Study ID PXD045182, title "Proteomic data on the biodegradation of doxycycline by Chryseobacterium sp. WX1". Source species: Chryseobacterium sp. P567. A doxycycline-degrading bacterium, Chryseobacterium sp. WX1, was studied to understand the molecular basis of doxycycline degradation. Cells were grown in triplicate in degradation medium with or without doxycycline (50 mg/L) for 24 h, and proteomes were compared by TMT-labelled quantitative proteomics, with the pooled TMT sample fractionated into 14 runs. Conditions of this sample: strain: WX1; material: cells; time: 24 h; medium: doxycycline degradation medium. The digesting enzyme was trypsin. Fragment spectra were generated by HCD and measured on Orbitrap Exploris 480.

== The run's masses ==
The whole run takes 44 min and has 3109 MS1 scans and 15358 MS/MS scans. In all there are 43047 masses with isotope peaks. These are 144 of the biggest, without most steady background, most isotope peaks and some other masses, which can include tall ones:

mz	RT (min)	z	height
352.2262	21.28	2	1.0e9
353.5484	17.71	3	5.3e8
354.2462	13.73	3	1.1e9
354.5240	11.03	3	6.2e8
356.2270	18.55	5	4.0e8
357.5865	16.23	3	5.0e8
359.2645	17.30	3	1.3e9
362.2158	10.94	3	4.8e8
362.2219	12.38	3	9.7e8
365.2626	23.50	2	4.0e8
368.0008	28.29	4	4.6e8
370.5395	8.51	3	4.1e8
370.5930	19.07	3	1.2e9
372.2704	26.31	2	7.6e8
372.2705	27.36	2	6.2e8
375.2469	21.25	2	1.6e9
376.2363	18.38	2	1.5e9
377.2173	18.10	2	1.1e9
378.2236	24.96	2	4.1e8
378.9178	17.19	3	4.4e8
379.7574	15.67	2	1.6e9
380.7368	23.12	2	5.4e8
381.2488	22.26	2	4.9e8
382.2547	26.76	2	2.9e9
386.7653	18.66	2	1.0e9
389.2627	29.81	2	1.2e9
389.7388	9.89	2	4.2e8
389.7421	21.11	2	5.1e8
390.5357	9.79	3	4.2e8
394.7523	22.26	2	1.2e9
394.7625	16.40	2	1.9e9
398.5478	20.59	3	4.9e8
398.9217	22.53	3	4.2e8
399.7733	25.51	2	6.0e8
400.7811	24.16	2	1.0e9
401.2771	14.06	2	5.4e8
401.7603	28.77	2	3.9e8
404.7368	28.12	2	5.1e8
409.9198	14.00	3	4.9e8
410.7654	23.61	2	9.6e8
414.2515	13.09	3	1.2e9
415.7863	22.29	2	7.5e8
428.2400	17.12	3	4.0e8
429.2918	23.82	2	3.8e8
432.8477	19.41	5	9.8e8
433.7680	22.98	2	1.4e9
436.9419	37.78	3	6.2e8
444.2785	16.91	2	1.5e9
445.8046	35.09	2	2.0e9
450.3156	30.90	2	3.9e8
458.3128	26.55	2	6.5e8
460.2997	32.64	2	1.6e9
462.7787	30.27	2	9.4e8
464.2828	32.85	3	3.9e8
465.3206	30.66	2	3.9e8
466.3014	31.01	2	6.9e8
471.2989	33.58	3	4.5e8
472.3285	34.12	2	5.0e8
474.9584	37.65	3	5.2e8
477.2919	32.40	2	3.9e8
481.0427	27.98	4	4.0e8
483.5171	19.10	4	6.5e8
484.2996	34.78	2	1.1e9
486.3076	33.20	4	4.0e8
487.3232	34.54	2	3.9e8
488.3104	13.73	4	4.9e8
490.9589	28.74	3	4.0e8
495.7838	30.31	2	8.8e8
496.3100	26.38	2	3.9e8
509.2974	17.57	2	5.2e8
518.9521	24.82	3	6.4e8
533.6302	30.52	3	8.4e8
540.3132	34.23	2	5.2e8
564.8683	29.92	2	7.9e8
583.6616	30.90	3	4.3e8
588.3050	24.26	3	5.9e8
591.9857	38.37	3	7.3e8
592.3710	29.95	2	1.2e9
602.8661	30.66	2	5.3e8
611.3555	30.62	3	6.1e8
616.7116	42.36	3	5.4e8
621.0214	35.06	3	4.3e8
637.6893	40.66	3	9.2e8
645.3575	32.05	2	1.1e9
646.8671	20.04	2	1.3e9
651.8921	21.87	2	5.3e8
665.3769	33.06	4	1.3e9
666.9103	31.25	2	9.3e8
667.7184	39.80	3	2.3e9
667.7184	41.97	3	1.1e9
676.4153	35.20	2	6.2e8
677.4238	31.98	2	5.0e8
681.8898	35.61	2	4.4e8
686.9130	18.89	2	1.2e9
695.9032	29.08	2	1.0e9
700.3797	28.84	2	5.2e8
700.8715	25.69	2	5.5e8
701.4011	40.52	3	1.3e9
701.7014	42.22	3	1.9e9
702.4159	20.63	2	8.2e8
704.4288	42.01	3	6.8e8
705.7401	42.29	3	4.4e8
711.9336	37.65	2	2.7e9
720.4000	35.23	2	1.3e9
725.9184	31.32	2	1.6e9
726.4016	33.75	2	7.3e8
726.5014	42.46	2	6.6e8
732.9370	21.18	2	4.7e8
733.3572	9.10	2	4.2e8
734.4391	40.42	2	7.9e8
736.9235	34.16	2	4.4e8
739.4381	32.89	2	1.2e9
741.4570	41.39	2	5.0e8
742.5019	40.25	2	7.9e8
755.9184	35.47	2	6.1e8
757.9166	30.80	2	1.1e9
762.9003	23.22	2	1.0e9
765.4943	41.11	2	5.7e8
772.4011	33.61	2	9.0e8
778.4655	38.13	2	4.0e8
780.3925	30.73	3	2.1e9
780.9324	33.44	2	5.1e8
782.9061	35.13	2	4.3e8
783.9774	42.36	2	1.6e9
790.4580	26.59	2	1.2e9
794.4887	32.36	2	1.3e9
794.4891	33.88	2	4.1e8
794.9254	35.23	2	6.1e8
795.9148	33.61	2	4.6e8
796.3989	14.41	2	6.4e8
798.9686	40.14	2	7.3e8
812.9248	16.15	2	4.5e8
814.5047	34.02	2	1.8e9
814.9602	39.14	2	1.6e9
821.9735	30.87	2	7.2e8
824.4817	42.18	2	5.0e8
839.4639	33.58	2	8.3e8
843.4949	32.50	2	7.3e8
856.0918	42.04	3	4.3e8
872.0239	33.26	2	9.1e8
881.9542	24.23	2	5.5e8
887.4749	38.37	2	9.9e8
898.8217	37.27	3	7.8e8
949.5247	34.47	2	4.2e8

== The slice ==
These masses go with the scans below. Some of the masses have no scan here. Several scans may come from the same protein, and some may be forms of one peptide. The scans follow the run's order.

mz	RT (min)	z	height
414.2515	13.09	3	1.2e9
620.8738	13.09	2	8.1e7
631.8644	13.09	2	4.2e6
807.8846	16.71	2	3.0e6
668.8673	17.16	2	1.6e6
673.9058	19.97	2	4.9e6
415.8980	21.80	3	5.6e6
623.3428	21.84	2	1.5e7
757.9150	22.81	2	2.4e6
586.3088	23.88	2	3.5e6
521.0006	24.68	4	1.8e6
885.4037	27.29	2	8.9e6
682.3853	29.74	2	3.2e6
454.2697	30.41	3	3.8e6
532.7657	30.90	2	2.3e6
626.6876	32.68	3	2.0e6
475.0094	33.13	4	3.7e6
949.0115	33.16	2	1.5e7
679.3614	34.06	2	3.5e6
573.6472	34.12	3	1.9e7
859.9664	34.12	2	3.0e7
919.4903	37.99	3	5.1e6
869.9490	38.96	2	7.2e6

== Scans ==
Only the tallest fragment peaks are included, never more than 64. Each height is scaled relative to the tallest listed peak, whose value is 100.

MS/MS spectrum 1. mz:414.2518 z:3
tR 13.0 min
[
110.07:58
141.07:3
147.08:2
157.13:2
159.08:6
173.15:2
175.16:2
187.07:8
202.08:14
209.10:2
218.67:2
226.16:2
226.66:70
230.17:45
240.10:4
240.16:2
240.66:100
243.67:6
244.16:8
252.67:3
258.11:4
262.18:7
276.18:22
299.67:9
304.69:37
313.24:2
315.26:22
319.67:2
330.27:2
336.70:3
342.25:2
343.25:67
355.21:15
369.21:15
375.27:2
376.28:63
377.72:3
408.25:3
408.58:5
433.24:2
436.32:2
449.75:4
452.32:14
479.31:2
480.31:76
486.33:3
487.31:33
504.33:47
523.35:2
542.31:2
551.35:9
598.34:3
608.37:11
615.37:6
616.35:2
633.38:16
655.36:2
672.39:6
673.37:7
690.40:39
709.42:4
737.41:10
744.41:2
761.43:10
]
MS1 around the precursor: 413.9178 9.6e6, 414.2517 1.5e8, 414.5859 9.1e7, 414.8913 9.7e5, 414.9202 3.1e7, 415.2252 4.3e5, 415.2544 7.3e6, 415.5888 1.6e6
Best hit: [+229.1629]-IHAGEQK[+229.1629], probability 99%
Peaks accounted for: immonium H (110.07), GE-CO internal (159.08), GE internal (187.07), HA internal (209.10), whole tag (230.17), EQ-H2O internal (240.10), b2++ (240.66), y2-NH3++ (244.16), y2++ (252.67), EQ internal (258.11), b3++ (276.18), b4++ (304.69), a1 (315.26), y4-H2O++ (336.70), b1 (343.25), b5++ (369.21), y1 (376.28), prec-H2O+++ (408.25), prec-NH3+++ (408.58), b6++ (433.24), y6++ (449.75), a2 (452.32), b2 (480.31), y2-H2O (486.33), y2-NH3 (487.31), y2 (504.33), a3 (523.35), b3 (551.35), b4 (608.37), y3-H2O (615.37), y3-NH3 (616.35), y3 (633.38), y4-H2O (672.39), y4-NH3 (673.37), y4 (690.40), a5 (709.42), b5 (737.41), y5-NH3 (744.41), y5 (761.43)

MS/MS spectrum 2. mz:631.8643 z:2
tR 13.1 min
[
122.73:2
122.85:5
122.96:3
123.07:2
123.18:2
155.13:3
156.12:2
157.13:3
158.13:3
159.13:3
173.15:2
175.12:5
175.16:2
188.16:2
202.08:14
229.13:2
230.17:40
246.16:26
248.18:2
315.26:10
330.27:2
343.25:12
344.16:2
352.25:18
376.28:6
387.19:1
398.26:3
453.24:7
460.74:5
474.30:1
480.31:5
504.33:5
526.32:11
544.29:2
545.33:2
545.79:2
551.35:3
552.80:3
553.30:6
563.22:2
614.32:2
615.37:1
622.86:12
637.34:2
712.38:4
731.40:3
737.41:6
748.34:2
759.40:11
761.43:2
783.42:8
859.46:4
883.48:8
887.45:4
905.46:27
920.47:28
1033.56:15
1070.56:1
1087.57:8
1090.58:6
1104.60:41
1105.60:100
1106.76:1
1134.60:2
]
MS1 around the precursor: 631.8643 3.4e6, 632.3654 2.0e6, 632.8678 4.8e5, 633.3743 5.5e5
Against scan 1, this peptide measures about 21.98 Da heavier. The peaks in common include that scan's b1, b2, b3, y1 and y2. Shifted by that mass, divided by the ion's charge: that scan's b5 to 759.40, y4 to 712.38, y5 to 783.42, y6++ to 460.74.
Best hit: [+229.1629]-IHAGEQK[+229.1629] with a sodium ion in place of a proton (+21.982 Da) (unlocalised), probability 90%
Peaks accounted for: whole tag (230.17), a1 (315.26), b1 (343.25), y1 (376.28), y6++ (460.74), b2 (480.31), y2 (504.33), b3 (551.35), prec-H2O++ (622.86), y4 (712.38), a5 (731.40), b5 (759.40), y5 (783.42), a6 (859.46), b6 (887.45), y6 (920.47)

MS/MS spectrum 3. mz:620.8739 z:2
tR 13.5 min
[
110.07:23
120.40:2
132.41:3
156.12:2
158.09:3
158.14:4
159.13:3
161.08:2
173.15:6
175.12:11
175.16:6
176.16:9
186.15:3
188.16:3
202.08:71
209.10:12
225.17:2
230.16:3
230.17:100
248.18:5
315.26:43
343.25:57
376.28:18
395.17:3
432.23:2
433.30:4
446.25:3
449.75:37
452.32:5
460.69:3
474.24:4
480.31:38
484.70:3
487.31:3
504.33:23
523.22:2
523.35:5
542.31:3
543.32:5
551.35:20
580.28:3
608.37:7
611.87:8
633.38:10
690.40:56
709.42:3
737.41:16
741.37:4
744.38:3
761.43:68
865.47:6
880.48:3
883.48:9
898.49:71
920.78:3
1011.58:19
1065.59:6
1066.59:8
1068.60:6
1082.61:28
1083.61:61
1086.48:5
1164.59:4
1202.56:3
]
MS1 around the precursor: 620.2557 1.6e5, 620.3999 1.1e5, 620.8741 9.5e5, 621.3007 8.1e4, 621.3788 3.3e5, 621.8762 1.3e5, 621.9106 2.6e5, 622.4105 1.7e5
The same neutral mass as scan 1, at another charge. Recurring here: that scan's b4, b5, y1, y2, y3, y4, y5 and y6++.
Best hit: [+229.1629]-IHAGEQK[+229.1629], probability 99%
Peaks accounted for: immonium H (110.07), HA internal (209.10), whole tag (230.17), a1 (315.26), b1 (343.25), y1 (376.28), HAGE internal (395.17), y6++ (449.75), a2 (452.32), b2 (480.31), y2-NH3 (487.31), y2 (504.33), a3 (523.35), b3 (551.35), b4 (608.37), prec-H2O++ (611.87), y3 (633.38), y4 (690.40), a5 (709.42), b5 (737.41), y5 (761.43), b6 (865.47), y6-H2O (880.48), y6 (898.49)

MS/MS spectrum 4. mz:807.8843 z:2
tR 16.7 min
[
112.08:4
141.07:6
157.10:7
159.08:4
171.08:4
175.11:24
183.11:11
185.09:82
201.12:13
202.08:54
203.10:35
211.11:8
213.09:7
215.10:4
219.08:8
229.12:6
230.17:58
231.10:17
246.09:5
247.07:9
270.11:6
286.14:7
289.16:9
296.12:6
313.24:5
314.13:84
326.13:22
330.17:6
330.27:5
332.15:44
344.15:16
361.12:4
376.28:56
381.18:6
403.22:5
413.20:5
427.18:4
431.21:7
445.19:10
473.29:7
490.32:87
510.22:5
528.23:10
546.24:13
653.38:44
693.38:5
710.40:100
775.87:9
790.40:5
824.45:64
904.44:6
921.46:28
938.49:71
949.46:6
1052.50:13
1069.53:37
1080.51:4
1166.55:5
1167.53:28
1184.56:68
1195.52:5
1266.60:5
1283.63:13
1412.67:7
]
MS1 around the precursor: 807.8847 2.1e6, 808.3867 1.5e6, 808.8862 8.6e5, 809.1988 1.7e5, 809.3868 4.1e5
Best hit: TTEVDMNNGYNK[+229.1629], probability 99%
Peaks accounted for: a2 (175.11), b2-H2O (185.09), EV-CO internal (201.12), b2 (203.10), EV-H2O internal (211.11), TE-H2O internal (213.09), VD internal (215.10), DM-CO internal (219.08), EV internal (229.12), whole tag (230.17), TE internal (231.10), MN internal (246.09), DM internal (247.07), b3-H2O (314.13), EVD-H2O internal (326.13), TEV internal (330.17), b3 (332.15), EVD internal (344.15), DMN internal (361.12), y1 (376.28), a4 (403.22), b4-H2O (413.20), b4 (431.21), TEVD internal (445.19), y2-NH3 (473.29), y2 (490.32), b5-H2O (528.23), b5 (546.24), y3 (653.38), y4-NH3 (693.38), y4 (710.40), y5 (824.45), y6-NH3 (921.46), y6 (938.49), y7-NH3 (1052.50), y7 (1069.53), y8-H2O (1166.55), y8-NH3 (1167.53), y8 (1184.56), y9-NH3 (1266.60), y9 (1283.63), y10 (1412.67)

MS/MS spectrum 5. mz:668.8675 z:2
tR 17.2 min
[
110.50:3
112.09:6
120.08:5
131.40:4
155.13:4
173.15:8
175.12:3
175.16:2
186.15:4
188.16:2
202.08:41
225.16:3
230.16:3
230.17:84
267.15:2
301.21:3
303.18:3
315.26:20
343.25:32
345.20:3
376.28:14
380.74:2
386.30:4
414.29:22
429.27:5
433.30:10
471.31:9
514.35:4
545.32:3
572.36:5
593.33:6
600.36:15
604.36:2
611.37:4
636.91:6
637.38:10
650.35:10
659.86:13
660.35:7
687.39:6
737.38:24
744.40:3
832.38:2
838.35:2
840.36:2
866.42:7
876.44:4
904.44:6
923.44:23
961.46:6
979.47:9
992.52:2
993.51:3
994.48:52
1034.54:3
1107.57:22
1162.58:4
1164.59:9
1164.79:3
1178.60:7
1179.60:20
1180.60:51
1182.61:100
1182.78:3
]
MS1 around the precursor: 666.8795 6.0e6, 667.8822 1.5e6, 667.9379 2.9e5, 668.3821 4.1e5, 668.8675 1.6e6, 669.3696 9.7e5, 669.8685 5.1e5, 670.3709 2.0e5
Best hit: [+229.1629]-LAGESGC[+57.0215]GK[+229.1629], probability 99%
Peaks accounted for: whole tag (230.17), a1 (315.26), b1 (343.25), y1 (376.28), a2 (386.30), b2 (414.29), y2 (433.30), b3 (471.31), a4 (572.36), y3 (593.33), b4 (600.36), y4 (650.35), prec-H2O++ (659.86), prec-NH3++ (660.35), b5 (687.39), y5 (737.38), b6 (744.40), y6 (866.42), a7 (876.44), b7 (904.44), y7 (923.44), b8 (961.46), y8 (994.48)

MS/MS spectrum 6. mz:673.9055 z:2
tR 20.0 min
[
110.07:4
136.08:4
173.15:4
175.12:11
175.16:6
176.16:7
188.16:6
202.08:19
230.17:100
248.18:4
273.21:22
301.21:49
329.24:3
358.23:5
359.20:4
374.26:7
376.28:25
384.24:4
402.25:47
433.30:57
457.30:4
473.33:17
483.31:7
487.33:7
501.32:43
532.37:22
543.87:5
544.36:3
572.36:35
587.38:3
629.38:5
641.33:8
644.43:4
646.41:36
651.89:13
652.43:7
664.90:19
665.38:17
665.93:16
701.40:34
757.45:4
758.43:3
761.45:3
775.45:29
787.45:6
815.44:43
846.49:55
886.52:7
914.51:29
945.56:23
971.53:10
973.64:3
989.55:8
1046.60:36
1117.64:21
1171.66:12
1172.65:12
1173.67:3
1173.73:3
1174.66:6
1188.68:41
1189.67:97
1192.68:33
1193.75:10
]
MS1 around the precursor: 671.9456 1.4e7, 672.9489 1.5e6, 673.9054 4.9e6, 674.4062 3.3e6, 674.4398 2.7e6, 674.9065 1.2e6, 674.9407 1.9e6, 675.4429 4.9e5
Best hit: [+229.1629]-ATVAENVGK[+229.1629], probability 99%
Peaks accounted for: whole tag (230.17), a1 (273.21), b1 (301.21), a2 (374.26), y1 (376.28), b2-H2O (384.24), b2 (402.25), y2 (433.30), a3 (473.33), b3-H2O (483.31), b3 (501.32), y3 (532.37), a4 (544.36), b4 (572.36), y4-NH3 (629.38), y4 (646.41), prec-H2O++ (664.90), b5 (701.40), y5 (775.45), a6 (787.45), b6 (815.44), y6 (846.49), a7 (886.52), b7 (914.51), y7 (945.56), b8 (971.53), y8 (1046.60)

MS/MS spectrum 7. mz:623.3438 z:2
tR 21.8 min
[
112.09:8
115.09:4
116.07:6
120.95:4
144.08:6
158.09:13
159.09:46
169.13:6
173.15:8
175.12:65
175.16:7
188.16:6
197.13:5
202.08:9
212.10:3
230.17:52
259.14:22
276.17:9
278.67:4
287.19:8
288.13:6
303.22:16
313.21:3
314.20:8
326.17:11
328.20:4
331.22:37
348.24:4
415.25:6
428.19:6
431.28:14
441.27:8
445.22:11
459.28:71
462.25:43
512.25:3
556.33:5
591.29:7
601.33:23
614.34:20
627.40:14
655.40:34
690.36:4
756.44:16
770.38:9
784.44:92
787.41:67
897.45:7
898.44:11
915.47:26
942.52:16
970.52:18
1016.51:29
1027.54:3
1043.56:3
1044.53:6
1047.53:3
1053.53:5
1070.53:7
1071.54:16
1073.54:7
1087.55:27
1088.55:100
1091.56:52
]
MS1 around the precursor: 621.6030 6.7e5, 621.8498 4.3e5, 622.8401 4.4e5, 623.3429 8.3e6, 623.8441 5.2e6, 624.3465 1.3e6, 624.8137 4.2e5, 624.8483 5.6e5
Best hit: [+229.1629]-TQPVEWTR, probability 99%
Peaks accounted for: immonium R-NH3 (112.09), y1-NH3 (158.09), immonium W (159.09), PV-CO internal (169.13), y1 (175.12), PV internal (197.13), whole tag (230.17), y2-NH3 (259.14), y2 (276.17), WT internal (288.13), a1 (303.22), PVE internal (326.17), b1 (331.22), a2 (431.28), b2-H2O (441.27), y3-NH3 (445.22), b2 (459.28), y3 (462.25), PVEW internal (512.25), b3 (556.33), y4 (591.29), prec-H2O++ (614.34), a4 (627.40), b4 (655.40), y5 (690.36), a5 (756.44), y6-NH3 (770.38), b5 (784.44), y6 (787.41), y7-H2O (897.45), y7-NH3 (898.44), y7 (915.47), a6 (942.52), b6 (970.52)

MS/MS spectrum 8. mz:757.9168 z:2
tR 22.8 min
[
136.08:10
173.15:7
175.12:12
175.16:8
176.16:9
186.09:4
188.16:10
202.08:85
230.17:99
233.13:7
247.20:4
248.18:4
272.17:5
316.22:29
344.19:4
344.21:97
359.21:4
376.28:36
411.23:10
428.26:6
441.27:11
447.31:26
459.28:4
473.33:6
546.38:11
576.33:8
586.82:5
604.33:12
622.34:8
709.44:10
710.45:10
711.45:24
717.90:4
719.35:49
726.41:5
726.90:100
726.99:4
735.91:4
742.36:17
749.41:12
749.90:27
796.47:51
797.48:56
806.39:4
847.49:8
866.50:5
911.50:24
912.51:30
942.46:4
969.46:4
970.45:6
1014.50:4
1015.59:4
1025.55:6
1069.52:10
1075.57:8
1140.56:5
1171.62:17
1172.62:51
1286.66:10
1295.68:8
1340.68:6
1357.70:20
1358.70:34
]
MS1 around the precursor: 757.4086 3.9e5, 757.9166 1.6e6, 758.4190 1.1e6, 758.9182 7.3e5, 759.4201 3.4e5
Best hit: [+229.1629]-NPYN[+0.9840]SYVAK[+229.1629], probability 99%
Peaks accounted for: immonium Y (136.08), whole tag (230.17), a1 (316.22), b1 (344.21), y1 (376.28), b2 (441.27), y2 (447.31), y3 (546.38), a3 (576.33), b3 (604.33), y4 (709.44), b4 (719.35), prec-NH3++ (749.41), y5 (796.47), b5 (806.39), y6 (911.50), b6 (969.46), y8 (1171.62)

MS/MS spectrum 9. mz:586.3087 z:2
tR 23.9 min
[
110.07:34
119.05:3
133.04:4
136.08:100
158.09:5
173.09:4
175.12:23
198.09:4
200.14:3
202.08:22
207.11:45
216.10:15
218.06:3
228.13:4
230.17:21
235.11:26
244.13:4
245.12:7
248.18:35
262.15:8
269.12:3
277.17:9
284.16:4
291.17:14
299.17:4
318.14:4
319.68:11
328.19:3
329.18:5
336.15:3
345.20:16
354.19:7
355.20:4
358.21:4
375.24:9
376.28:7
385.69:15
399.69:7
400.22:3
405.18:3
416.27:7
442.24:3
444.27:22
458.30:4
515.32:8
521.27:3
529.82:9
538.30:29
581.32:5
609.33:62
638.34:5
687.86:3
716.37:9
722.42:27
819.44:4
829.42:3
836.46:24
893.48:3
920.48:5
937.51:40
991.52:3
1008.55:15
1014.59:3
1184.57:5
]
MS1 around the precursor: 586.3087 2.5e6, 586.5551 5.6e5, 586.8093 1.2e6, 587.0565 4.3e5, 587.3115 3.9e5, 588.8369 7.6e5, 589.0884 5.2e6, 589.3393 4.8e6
Best hit: YATNLAYLSR, probability 99%
Peaks accounted for: immonium Y (136.08), y1-NH3 (158.09), AT internal (173.09), y1 (175.12), TN-H2O internal (198.09), NL-CO internal (200.14), a2 (207.11), TN internal (216.10), NL internal (228.13), b2 (235.11), y2-NH3 (245.12), y2 (262.15), NLA internal (299.17), b3-H2O (318.14), TNL internal (329.18), b3 (336.15), y3-NH3 (358.21), y3 (375.24), ATNL internal (400.22), y4-NH3 (521.27), y4 (538.30), y5 (609.33), y6 (722.42), y7-NH3 (819.44), y7 (836.46), y8-NH3 (920.48), y8 (937.51), y9-NH3 (991.52), y9 (1008.55)

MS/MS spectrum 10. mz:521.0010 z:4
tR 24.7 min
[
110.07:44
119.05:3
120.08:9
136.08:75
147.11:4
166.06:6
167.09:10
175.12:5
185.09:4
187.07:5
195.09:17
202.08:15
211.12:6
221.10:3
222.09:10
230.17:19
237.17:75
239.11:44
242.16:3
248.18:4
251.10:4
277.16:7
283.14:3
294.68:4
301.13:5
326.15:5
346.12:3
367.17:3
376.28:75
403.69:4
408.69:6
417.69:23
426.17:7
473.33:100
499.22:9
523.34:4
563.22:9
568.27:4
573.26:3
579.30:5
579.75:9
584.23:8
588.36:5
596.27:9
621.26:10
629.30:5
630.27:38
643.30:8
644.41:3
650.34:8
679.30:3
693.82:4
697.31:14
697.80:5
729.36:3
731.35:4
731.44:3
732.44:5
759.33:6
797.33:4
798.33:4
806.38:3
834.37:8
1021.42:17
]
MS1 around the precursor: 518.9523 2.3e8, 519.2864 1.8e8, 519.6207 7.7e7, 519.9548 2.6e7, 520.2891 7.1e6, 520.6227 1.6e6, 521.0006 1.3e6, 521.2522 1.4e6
Best hit: THSEEIHYFDYADPK[+229.1629], probability 99%
Peaks accounted for: immonium H (110.07), immonium F (120.08), immonium Y (136.08), AD internal (187.07), a2 (211.12), b2-H2O (221.10), whole tag (230.17), y2++ (237.17), b2 (239.11), y3++ (294.68), HY internal (301.13), b3 (326.15), SEE internal (346.12), y1 (376.28), b7-H2O++ (408.69), b7++ (417.69), YFD internal (426.17), y2 (473.33), b8++ (499.22), HYFD internal (563.22), b5 (584.23), y3 (588.36), b10-H2O++ (621.26), b10++ (630.27), b6-H2O (679.30), b6 (697.31), a7 (806.38), b7 (834.37)

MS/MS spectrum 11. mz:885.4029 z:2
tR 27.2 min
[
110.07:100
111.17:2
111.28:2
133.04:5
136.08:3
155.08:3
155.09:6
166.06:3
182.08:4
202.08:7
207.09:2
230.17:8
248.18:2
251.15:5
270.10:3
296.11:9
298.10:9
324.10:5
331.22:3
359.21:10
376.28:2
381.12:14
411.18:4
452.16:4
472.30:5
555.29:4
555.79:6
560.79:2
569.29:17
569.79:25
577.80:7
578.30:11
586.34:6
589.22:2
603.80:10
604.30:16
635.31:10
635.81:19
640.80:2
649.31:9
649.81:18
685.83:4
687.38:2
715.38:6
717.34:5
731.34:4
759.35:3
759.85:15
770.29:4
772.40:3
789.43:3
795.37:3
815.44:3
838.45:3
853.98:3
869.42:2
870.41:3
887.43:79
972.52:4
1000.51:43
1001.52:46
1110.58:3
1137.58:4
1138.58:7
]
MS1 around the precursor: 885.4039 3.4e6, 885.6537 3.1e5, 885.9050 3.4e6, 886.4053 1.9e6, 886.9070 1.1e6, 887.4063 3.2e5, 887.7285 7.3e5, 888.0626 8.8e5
Best hit: [+229.1629]-ELNEGDIHC[+57.0215]YGAY, probability 99%
Peaks accounted for: immonium H (110.07), immonium C(cam) (133.04), immonium Y (136.08), y1 (182.08), whole tag (230.17), IH internal (251.15), C[+57.0215]Y-CO internal (296.11), HC[+57.0215] internal (298.10), C[+57.0215]Y internal (324.10), a1 (331.22), b1 (359.21), C[+57.0215]YG internal (381.12), IHC[+57.0215] internal (411.18), C[+57.0215]YGA internal (452.16), b2 (472.30), b8++ (569.29), b3 (586.34), b9++ (649.31), a4 (687.38), b4 (715.38), b11++ (759.35), y6 (770.29), b5 (772.40), b6-H2O (869.42), b6-NH3 (870.41), b6 (887.43), a7 (972.52), b7 (1000.51), b7 13C (1001.52), b8 (1137.58)

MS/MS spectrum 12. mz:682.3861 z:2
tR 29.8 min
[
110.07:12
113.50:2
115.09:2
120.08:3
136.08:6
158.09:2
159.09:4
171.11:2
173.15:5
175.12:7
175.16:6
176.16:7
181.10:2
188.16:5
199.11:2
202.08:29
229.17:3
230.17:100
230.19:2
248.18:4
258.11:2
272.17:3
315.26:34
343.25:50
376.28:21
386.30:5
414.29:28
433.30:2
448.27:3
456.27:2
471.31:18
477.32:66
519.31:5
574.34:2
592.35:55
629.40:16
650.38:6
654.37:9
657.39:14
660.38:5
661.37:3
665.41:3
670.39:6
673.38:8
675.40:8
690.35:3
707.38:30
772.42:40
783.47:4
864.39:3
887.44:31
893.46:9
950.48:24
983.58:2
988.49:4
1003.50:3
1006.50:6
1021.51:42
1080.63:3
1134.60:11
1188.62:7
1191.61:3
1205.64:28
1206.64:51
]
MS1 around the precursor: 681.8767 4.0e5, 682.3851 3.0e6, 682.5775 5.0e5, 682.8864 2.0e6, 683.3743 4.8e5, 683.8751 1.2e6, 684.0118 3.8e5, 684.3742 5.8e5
Best hit: [+229.1629]-LAGWN[+0.9840]DTK[+229.1629], probability 99%
Peaks accounted for: immonium W (159.09), whole tag (230.17), a1 (315.26), b1 (343.25), y1 (376.28), a2 (386.30), b2 (414.29), b3 (471.31), y2 (477.32), y3-H2O (574.34), y3 (592.35), a4 (629.40), b4 (657.39), prec-H2O++ (673.38), y4-NH3 (690.35), y4 (707.38), b5 (772.42), b6 (887.44), y5 (893.46), y6 (950.48), b7 (988.49), y7-H2O (1003.50), y7 (1021.51)

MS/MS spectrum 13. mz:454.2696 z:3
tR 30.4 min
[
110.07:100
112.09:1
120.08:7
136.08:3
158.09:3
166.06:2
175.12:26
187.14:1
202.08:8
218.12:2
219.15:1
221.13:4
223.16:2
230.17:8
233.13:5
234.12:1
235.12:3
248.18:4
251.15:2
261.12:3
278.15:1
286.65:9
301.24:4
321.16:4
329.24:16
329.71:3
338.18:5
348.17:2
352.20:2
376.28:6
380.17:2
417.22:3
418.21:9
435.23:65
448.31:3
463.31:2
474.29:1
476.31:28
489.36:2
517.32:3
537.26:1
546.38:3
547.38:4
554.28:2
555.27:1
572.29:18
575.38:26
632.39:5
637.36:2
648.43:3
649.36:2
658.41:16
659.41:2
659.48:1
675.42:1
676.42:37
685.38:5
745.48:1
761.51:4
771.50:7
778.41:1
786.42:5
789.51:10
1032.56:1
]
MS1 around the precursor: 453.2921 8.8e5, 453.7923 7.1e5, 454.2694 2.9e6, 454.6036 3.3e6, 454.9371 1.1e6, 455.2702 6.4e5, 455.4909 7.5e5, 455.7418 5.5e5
Best hit: [+229.1629]-VFVTLHPYR, probability 99%
Peaks accounted for: immonium H (110.07), immonium R-NH3 (112.09), immonium F (120.08), immonium Y (136.08), y1-NH3 (158.09), y1 (175.12), y3++ (218.12), LH-CO internal (223.16), whole tag (230.17), PY-CO internal (233.13), HP internal (235.12), LH internal (251.15), PY internal (261.12), y4++ (286.65), a1 (301.24), y2-NH3 (321.16), b1 (329.24), y2 (338.18), TLH internal (352.20), y3-H2O (417.22), y3-NH3 (418.21), y3 (435.23), a2 (448.31), b2 (476.31), a3 (547.38), y4-H2O (554.28), y4-NH3 (555.27), y4 (572.29), b3 (575.38), a4 (648.43), b4-H2O (658.41), b4 (676.42), y5 (685.38), a5 (761.51), b5-H2O (771.50), y6 (786.42), b5 (789.51), y8 (1032.56)

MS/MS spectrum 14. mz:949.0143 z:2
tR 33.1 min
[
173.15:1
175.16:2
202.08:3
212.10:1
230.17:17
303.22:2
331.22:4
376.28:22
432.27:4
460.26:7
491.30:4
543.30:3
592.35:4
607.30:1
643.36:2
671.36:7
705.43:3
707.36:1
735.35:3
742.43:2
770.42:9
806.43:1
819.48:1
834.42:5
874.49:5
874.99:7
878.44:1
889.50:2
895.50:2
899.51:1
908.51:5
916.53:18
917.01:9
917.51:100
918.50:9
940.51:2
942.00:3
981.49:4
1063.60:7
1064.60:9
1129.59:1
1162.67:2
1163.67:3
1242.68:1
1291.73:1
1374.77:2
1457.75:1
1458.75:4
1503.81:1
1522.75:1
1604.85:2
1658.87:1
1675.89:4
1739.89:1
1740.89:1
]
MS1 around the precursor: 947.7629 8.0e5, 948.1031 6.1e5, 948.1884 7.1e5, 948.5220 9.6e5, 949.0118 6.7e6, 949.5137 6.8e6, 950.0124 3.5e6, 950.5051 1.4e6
Best hit: [+229.1629]-TEM[+15.9949]QVFPNLTDK[+229.1629], probability 99%
Peaks accounted for: whole tag (230.17), a1 (303.22), b1 (331.22), y1 (376.28), a2 (432.27), b2 (460.26), y2 (491.30), b3-CH4SO (543.30), y3 (592.35), b3 (607.30), b4-CH4SO (671.36), y4 (705.43), a4 (707.36), b4 (735.35), b5-CH4SO (770.42), a5 (806.43), y5 (819.48), b5 (834.42), y6-NH3 (899.51), y6 (916.53), prec-CH4SO++ (917.01), b6 (981.49), y7 (1063.60), y7 13C (1064.60), y8 (1162.67), b11-CH4SO (1457.75)

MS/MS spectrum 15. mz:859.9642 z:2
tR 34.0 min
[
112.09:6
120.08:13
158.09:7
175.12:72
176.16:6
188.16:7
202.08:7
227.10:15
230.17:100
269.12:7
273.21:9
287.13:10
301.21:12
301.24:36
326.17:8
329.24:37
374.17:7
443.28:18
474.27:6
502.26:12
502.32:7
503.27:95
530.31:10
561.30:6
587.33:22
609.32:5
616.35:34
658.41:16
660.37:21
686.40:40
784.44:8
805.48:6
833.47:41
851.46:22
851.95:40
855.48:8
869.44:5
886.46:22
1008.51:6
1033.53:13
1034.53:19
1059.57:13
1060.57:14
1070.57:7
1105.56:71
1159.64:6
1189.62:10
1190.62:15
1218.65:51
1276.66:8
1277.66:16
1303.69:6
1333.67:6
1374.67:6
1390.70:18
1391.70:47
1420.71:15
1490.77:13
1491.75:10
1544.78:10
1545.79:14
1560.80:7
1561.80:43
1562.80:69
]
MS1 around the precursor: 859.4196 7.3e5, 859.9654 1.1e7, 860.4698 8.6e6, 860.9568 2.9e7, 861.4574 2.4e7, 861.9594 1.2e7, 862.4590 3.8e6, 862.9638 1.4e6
Best hit: [+229.1629]-VNSGVFPEVSGLER, probability 99%
Peaks accounted for: immonium R-NH3 (112.09), immonium F (120.08), y1-NH3 (158.09), y1 (175.12), whole tag (230.17), y2-NH3 (287.13), a1 (301.24), PEV internal (326.17), b1 (329.24), FPE internal (374.17), b2 (443.28), y4 (474.27), a3 (502.32), b3 (530.31), y5 (561.30), b4 (587.33), a5 (658.41), y6 (660.37), b5 (686.40), a6 (805.48), b6 (833.47), prec-NH3++ (851.46), y8-NH3 (869.44), y8 (886.46), y9 (1033.53), b8 (1059.57), b8 13C (1060.57), y11 (1189.62), y12 (1276.66), y13 (1390.70)

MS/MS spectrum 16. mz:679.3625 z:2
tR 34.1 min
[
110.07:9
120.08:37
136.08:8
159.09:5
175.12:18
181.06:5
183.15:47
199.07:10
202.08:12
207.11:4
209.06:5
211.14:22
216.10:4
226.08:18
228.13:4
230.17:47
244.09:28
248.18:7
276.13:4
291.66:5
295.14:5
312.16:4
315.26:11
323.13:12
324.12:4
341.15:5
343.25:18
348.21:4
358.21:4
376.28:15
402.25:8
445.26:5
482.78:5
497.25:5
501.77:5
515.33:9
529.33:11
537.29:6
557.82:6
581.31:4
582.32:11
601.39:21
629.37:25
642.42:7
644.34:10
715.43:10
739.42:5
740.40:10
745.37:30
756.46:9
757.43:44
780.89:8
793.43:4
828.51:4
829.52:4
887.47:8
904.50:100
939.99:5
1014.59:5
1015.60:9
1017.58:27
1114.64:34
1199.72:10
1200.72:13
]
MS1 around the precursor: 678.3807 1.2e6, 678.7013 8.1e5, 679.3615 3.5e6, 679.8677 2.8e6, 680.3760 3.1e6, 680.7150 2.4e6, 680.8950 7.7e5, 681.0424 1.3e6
Best hit: ENPLFQNLNLR, probability 99%
Peaks accounted for: immonium F (120.08), y1 (175.12), PL-CO internal (183.15), PL internal (211.14), a2 (216.10), b2-H2O (226.08), NL internal (228.13), b2 (244.09), FQ internal (276.13), b3-H2O (323.13), b3-NH3 (324.12), b3 (341.15), PLF internal (358.21), y3 (402.25), y4 (515.33), y9++ (557.82), y5 (629.37), y6-NH3 (740.40), y6 (757.43), y7-NH3 (887.47), y7 (904.50), y8 (1017.58), y9 (1114.64)

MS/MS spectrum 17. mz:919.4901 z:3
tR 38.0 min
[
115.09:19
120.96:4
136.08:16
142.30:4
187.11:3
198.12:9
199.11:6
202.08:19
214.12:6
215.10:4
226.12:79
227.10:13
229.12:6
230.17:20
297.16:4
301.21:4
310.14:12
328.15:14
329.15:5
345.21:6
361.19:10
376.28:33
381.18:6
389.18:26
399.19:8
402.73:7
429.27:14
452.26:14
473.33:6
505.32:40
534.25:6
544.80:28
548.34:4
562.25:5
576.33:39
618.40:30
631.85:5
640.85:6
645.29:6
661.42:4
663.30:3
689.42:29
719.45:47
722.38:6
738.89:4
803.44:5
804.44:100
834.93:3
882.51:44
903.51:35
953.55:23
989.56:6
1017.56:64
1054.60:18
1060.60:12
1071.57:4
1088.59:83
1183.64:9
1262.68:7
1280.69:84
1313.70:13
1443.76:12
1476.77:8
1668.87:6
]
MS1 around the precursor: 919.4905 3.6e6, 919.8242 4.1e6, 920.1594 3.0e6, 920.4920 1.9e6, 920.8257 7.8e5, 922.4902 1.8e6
Best hit: [+229.1629]-AGAFIDVNAPQYPETAYTIEK[+229.1629], probability 99%
Peaks accounted for: immonium Y (136.08), DV-CO internal (187.11), PQ-CO internal (198.12), PE-CO internal (199.11), VN internal (214.12), DV internal (215.10), PQ internal (226.12), PE internal (227.10), ID internal (229.12), whole tag (230.17), APQ internal (297.16), b1 (301.21), PET-H2O internal (310.14), PET internal (328.15), DVN internal (329.15), y1 (376.28), PQY internal (389.18), PETA internal (399.19), b3 (429.27), y2 (505.32), a4 (548.34), PETAY internal (562.25), b4 (576.33), y3 (618.40), y9-H2O++ (631.85), y9++ (640.85), a5 (661.42), PETAYT internal (663.30), b5 (689.42), y4 (719.45), y10++ (722.38), b6 (804.44), y12++ (834.93), y5 (882.51), b7 (903.51), y6 (953.55), a8 (989.56), b8 (1017.56), y7 (1054.60), a9 (1060.60), b9-NH3 (1071.57), b9 (1088.59), y8 (1183.64), y9-H2O (1262.68), y9 (1280.69), b11 (1313.70), y10 (1443.76), b12 (1476.77), y12 (1668.87)

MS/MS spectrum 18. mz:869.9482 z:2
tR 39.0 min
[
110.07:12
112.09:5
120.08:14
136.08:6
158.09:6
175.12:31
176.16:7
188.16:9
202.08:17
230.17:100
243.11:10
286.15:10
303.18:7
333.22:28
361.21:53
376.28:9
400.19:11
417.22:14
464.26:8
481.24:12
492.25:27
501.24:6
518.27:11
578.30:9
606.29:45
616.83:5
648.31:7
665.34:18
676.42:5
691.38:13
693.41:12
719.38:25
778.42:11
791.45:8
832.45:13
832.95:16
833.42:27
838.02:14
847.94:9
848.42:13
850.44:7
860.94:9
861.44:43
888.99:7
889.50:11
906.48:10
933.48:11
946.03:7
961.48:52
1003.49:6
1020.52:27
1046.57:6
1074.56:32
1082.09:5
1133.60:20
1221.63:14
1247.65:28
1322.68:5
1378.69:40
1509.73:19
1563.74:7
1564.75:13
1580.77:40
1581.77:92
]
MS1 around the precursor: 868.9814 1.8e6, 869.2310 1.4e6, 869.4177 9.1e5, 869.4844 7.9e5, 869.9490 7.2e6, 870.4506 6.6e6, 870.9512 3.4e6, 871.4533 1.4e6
Best hit: [+229.1629]-MMNLNQIFTNQR, probability 99%
Peaks accounted for: immonium R-NH3 (112.09), immonium F (120.08), y1-NH3 (158.09), y1 (175.12), whole tag (230.17), NQ internal (243.11), y2-NH3 (286.15), y2 (303.18), a1 (333.22), b1 (361.21), y3-NH3 (400.19), y3 (417.22), a2 (464.26), b2 (492.25), y4-NH3 (501.24), y4 (518.27), a3 (578.30), b3 (606.29), y5-NH3 (648.31), y5 (665.34), a4 (691.38), b4 (719.38), y6 (778.42), b5 (833.42), prec-H2O++ (860.94), prec-NH3++ (861.44), y7 (906.48), a6 (933.48), b6 (961.48), y8-NH3 (1003.49), y8 (1020.52), a7 (1046.57), b7 (1074.56), y9 (1133.60), b8 (1221.63), y10 (1247.65), b9 (1322.68), y11 (1378.69)

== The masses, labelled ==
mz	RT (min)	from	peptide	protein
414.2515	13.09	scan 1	[+229.1629]-IHAGEQK[+229.1629]	C-type cytochrome (A0A411DRN9)
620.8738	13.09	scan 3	[+229.1629]-IHAGEQK[+229.1629]	C-type cytochrome (A0A411DRN9)
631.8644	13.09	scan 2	[+229.1629]-IHAGEQK[+229.1629] plus a sodium ion in place of a proton (+21.982 Da), site not determined	C-type cytochrome (A0A411DRN9)
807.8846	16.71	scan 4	TTEVDMNNGYNK[+229.1629]	C-type cytochrome (A0A411DRN9)
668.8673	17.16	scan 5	[+229.1629]-LAGESGC[+57.0215]GK[+229.1629]	ABC transporter ATP-binding protein (A0A411DQ50)
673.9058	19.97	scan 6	[+229.1629]-ATVAENVGK[+229.1629]	ABC transporter ATP-binding protein (A0A411DQ50)
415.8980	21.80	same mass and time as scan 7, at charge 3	[+229.1629]-TQPVEWTR	C-type cytochrome (A0A411DRN9)
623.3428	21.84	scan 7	[+229.1629]-TQPVEWTR	C-type cytochrome (A0A411DRN9)
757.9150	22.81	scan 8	[+229.1629]-NPYN[+0.9840]SYVAK[+229.1629]	a variant or close relative of ABC transporter ATP-binding protein (A0A411DQ50)
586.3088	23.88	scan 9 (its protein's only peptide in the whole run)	YATNLAYLSR	kup (rests on one peptide)
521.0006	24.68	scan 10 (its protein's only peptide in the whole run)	THSEEIHYFDYADPK[+229.1629]	Peptidase M61 (A0A411DQB2) (rests on one peptide)
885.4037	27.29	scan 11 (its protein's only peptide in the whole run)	[+229.1629]-ELNEGDIHC[+57.0215]YGAY	nadB (rests on one peptide)
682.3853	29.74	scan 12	[+229.1629]-LAGWN[+0.9840]DTK[+229.1629]	TonB-dependent receptor (A0A411DKF5)
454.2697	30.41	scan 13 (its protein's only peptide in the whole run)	[+229.1629]-VFVTLHPYR	argG (rests on one peptide)
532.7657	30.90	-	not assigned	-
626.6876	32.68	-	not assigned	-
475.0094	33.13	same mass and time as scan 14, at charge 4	[+229.1629]-TEM[+15.9949]QVFPNLTDK[+229.1629]	C-type cytochrome (A0A411DRN9)
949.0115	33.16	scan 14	[+229.1629]-TEM[+15.9949]QVFPNLTDK[+229.1629]	C-type cytochrome (A0A411DRN9)
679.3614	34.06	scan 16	ENPLFQNLNLR	ABC transporter ATP-binding protein (A0A411DQ50)
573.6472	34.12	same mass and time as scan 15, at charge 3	[+229.1629]-VNSGVFPEVSGLER	TonB-dependent receptor (A0A411DKF5)
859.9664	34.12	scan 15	[+229.1629]-VNSGVFPEVSGLER	TonB-dependent receptor (A0A411DKF5)
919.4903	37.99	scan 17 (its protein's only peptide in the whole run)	[+229.1629]-AGAFIDVNAPQYPETAYTIEK[+229.1629]	Gliding motility-associated C-terminal domain-containing protein (A0A411DLP8) (rests on one peptide)
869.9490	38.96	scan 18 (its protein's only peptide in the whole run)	[+229.1629]-MMNLNQIFTNQR	Deoxyguanosinetriphosphate triphosphohydrolase (A0ABN7CAX6) (rests on one peptide)

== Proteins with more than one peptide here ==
- Scans 1, 2, 3, 4, 7 and 14: 4 peptides of C-type cytochrome (EU348_18220, A0A411DRN9, Chryseobacterium indologenes). These scans cover residues 104-115, 249-255, 328-335 and 405-416 of its 452 residues.
- Scans 5, 6, 8 and 16: 4 peptides of ABC transporter ATP-binding protein (EU348_15370, A0A411DQ50, Chryseobacterium indologenes) or of its close relatives.
- Scans 12 and 15: 2 peptides of TonB-dependent receptor (EU348_06490, A0A411DKF5, Chryseobacterium indologenes). These scans cover residues 124-137 and 664-671 of its 745 residues.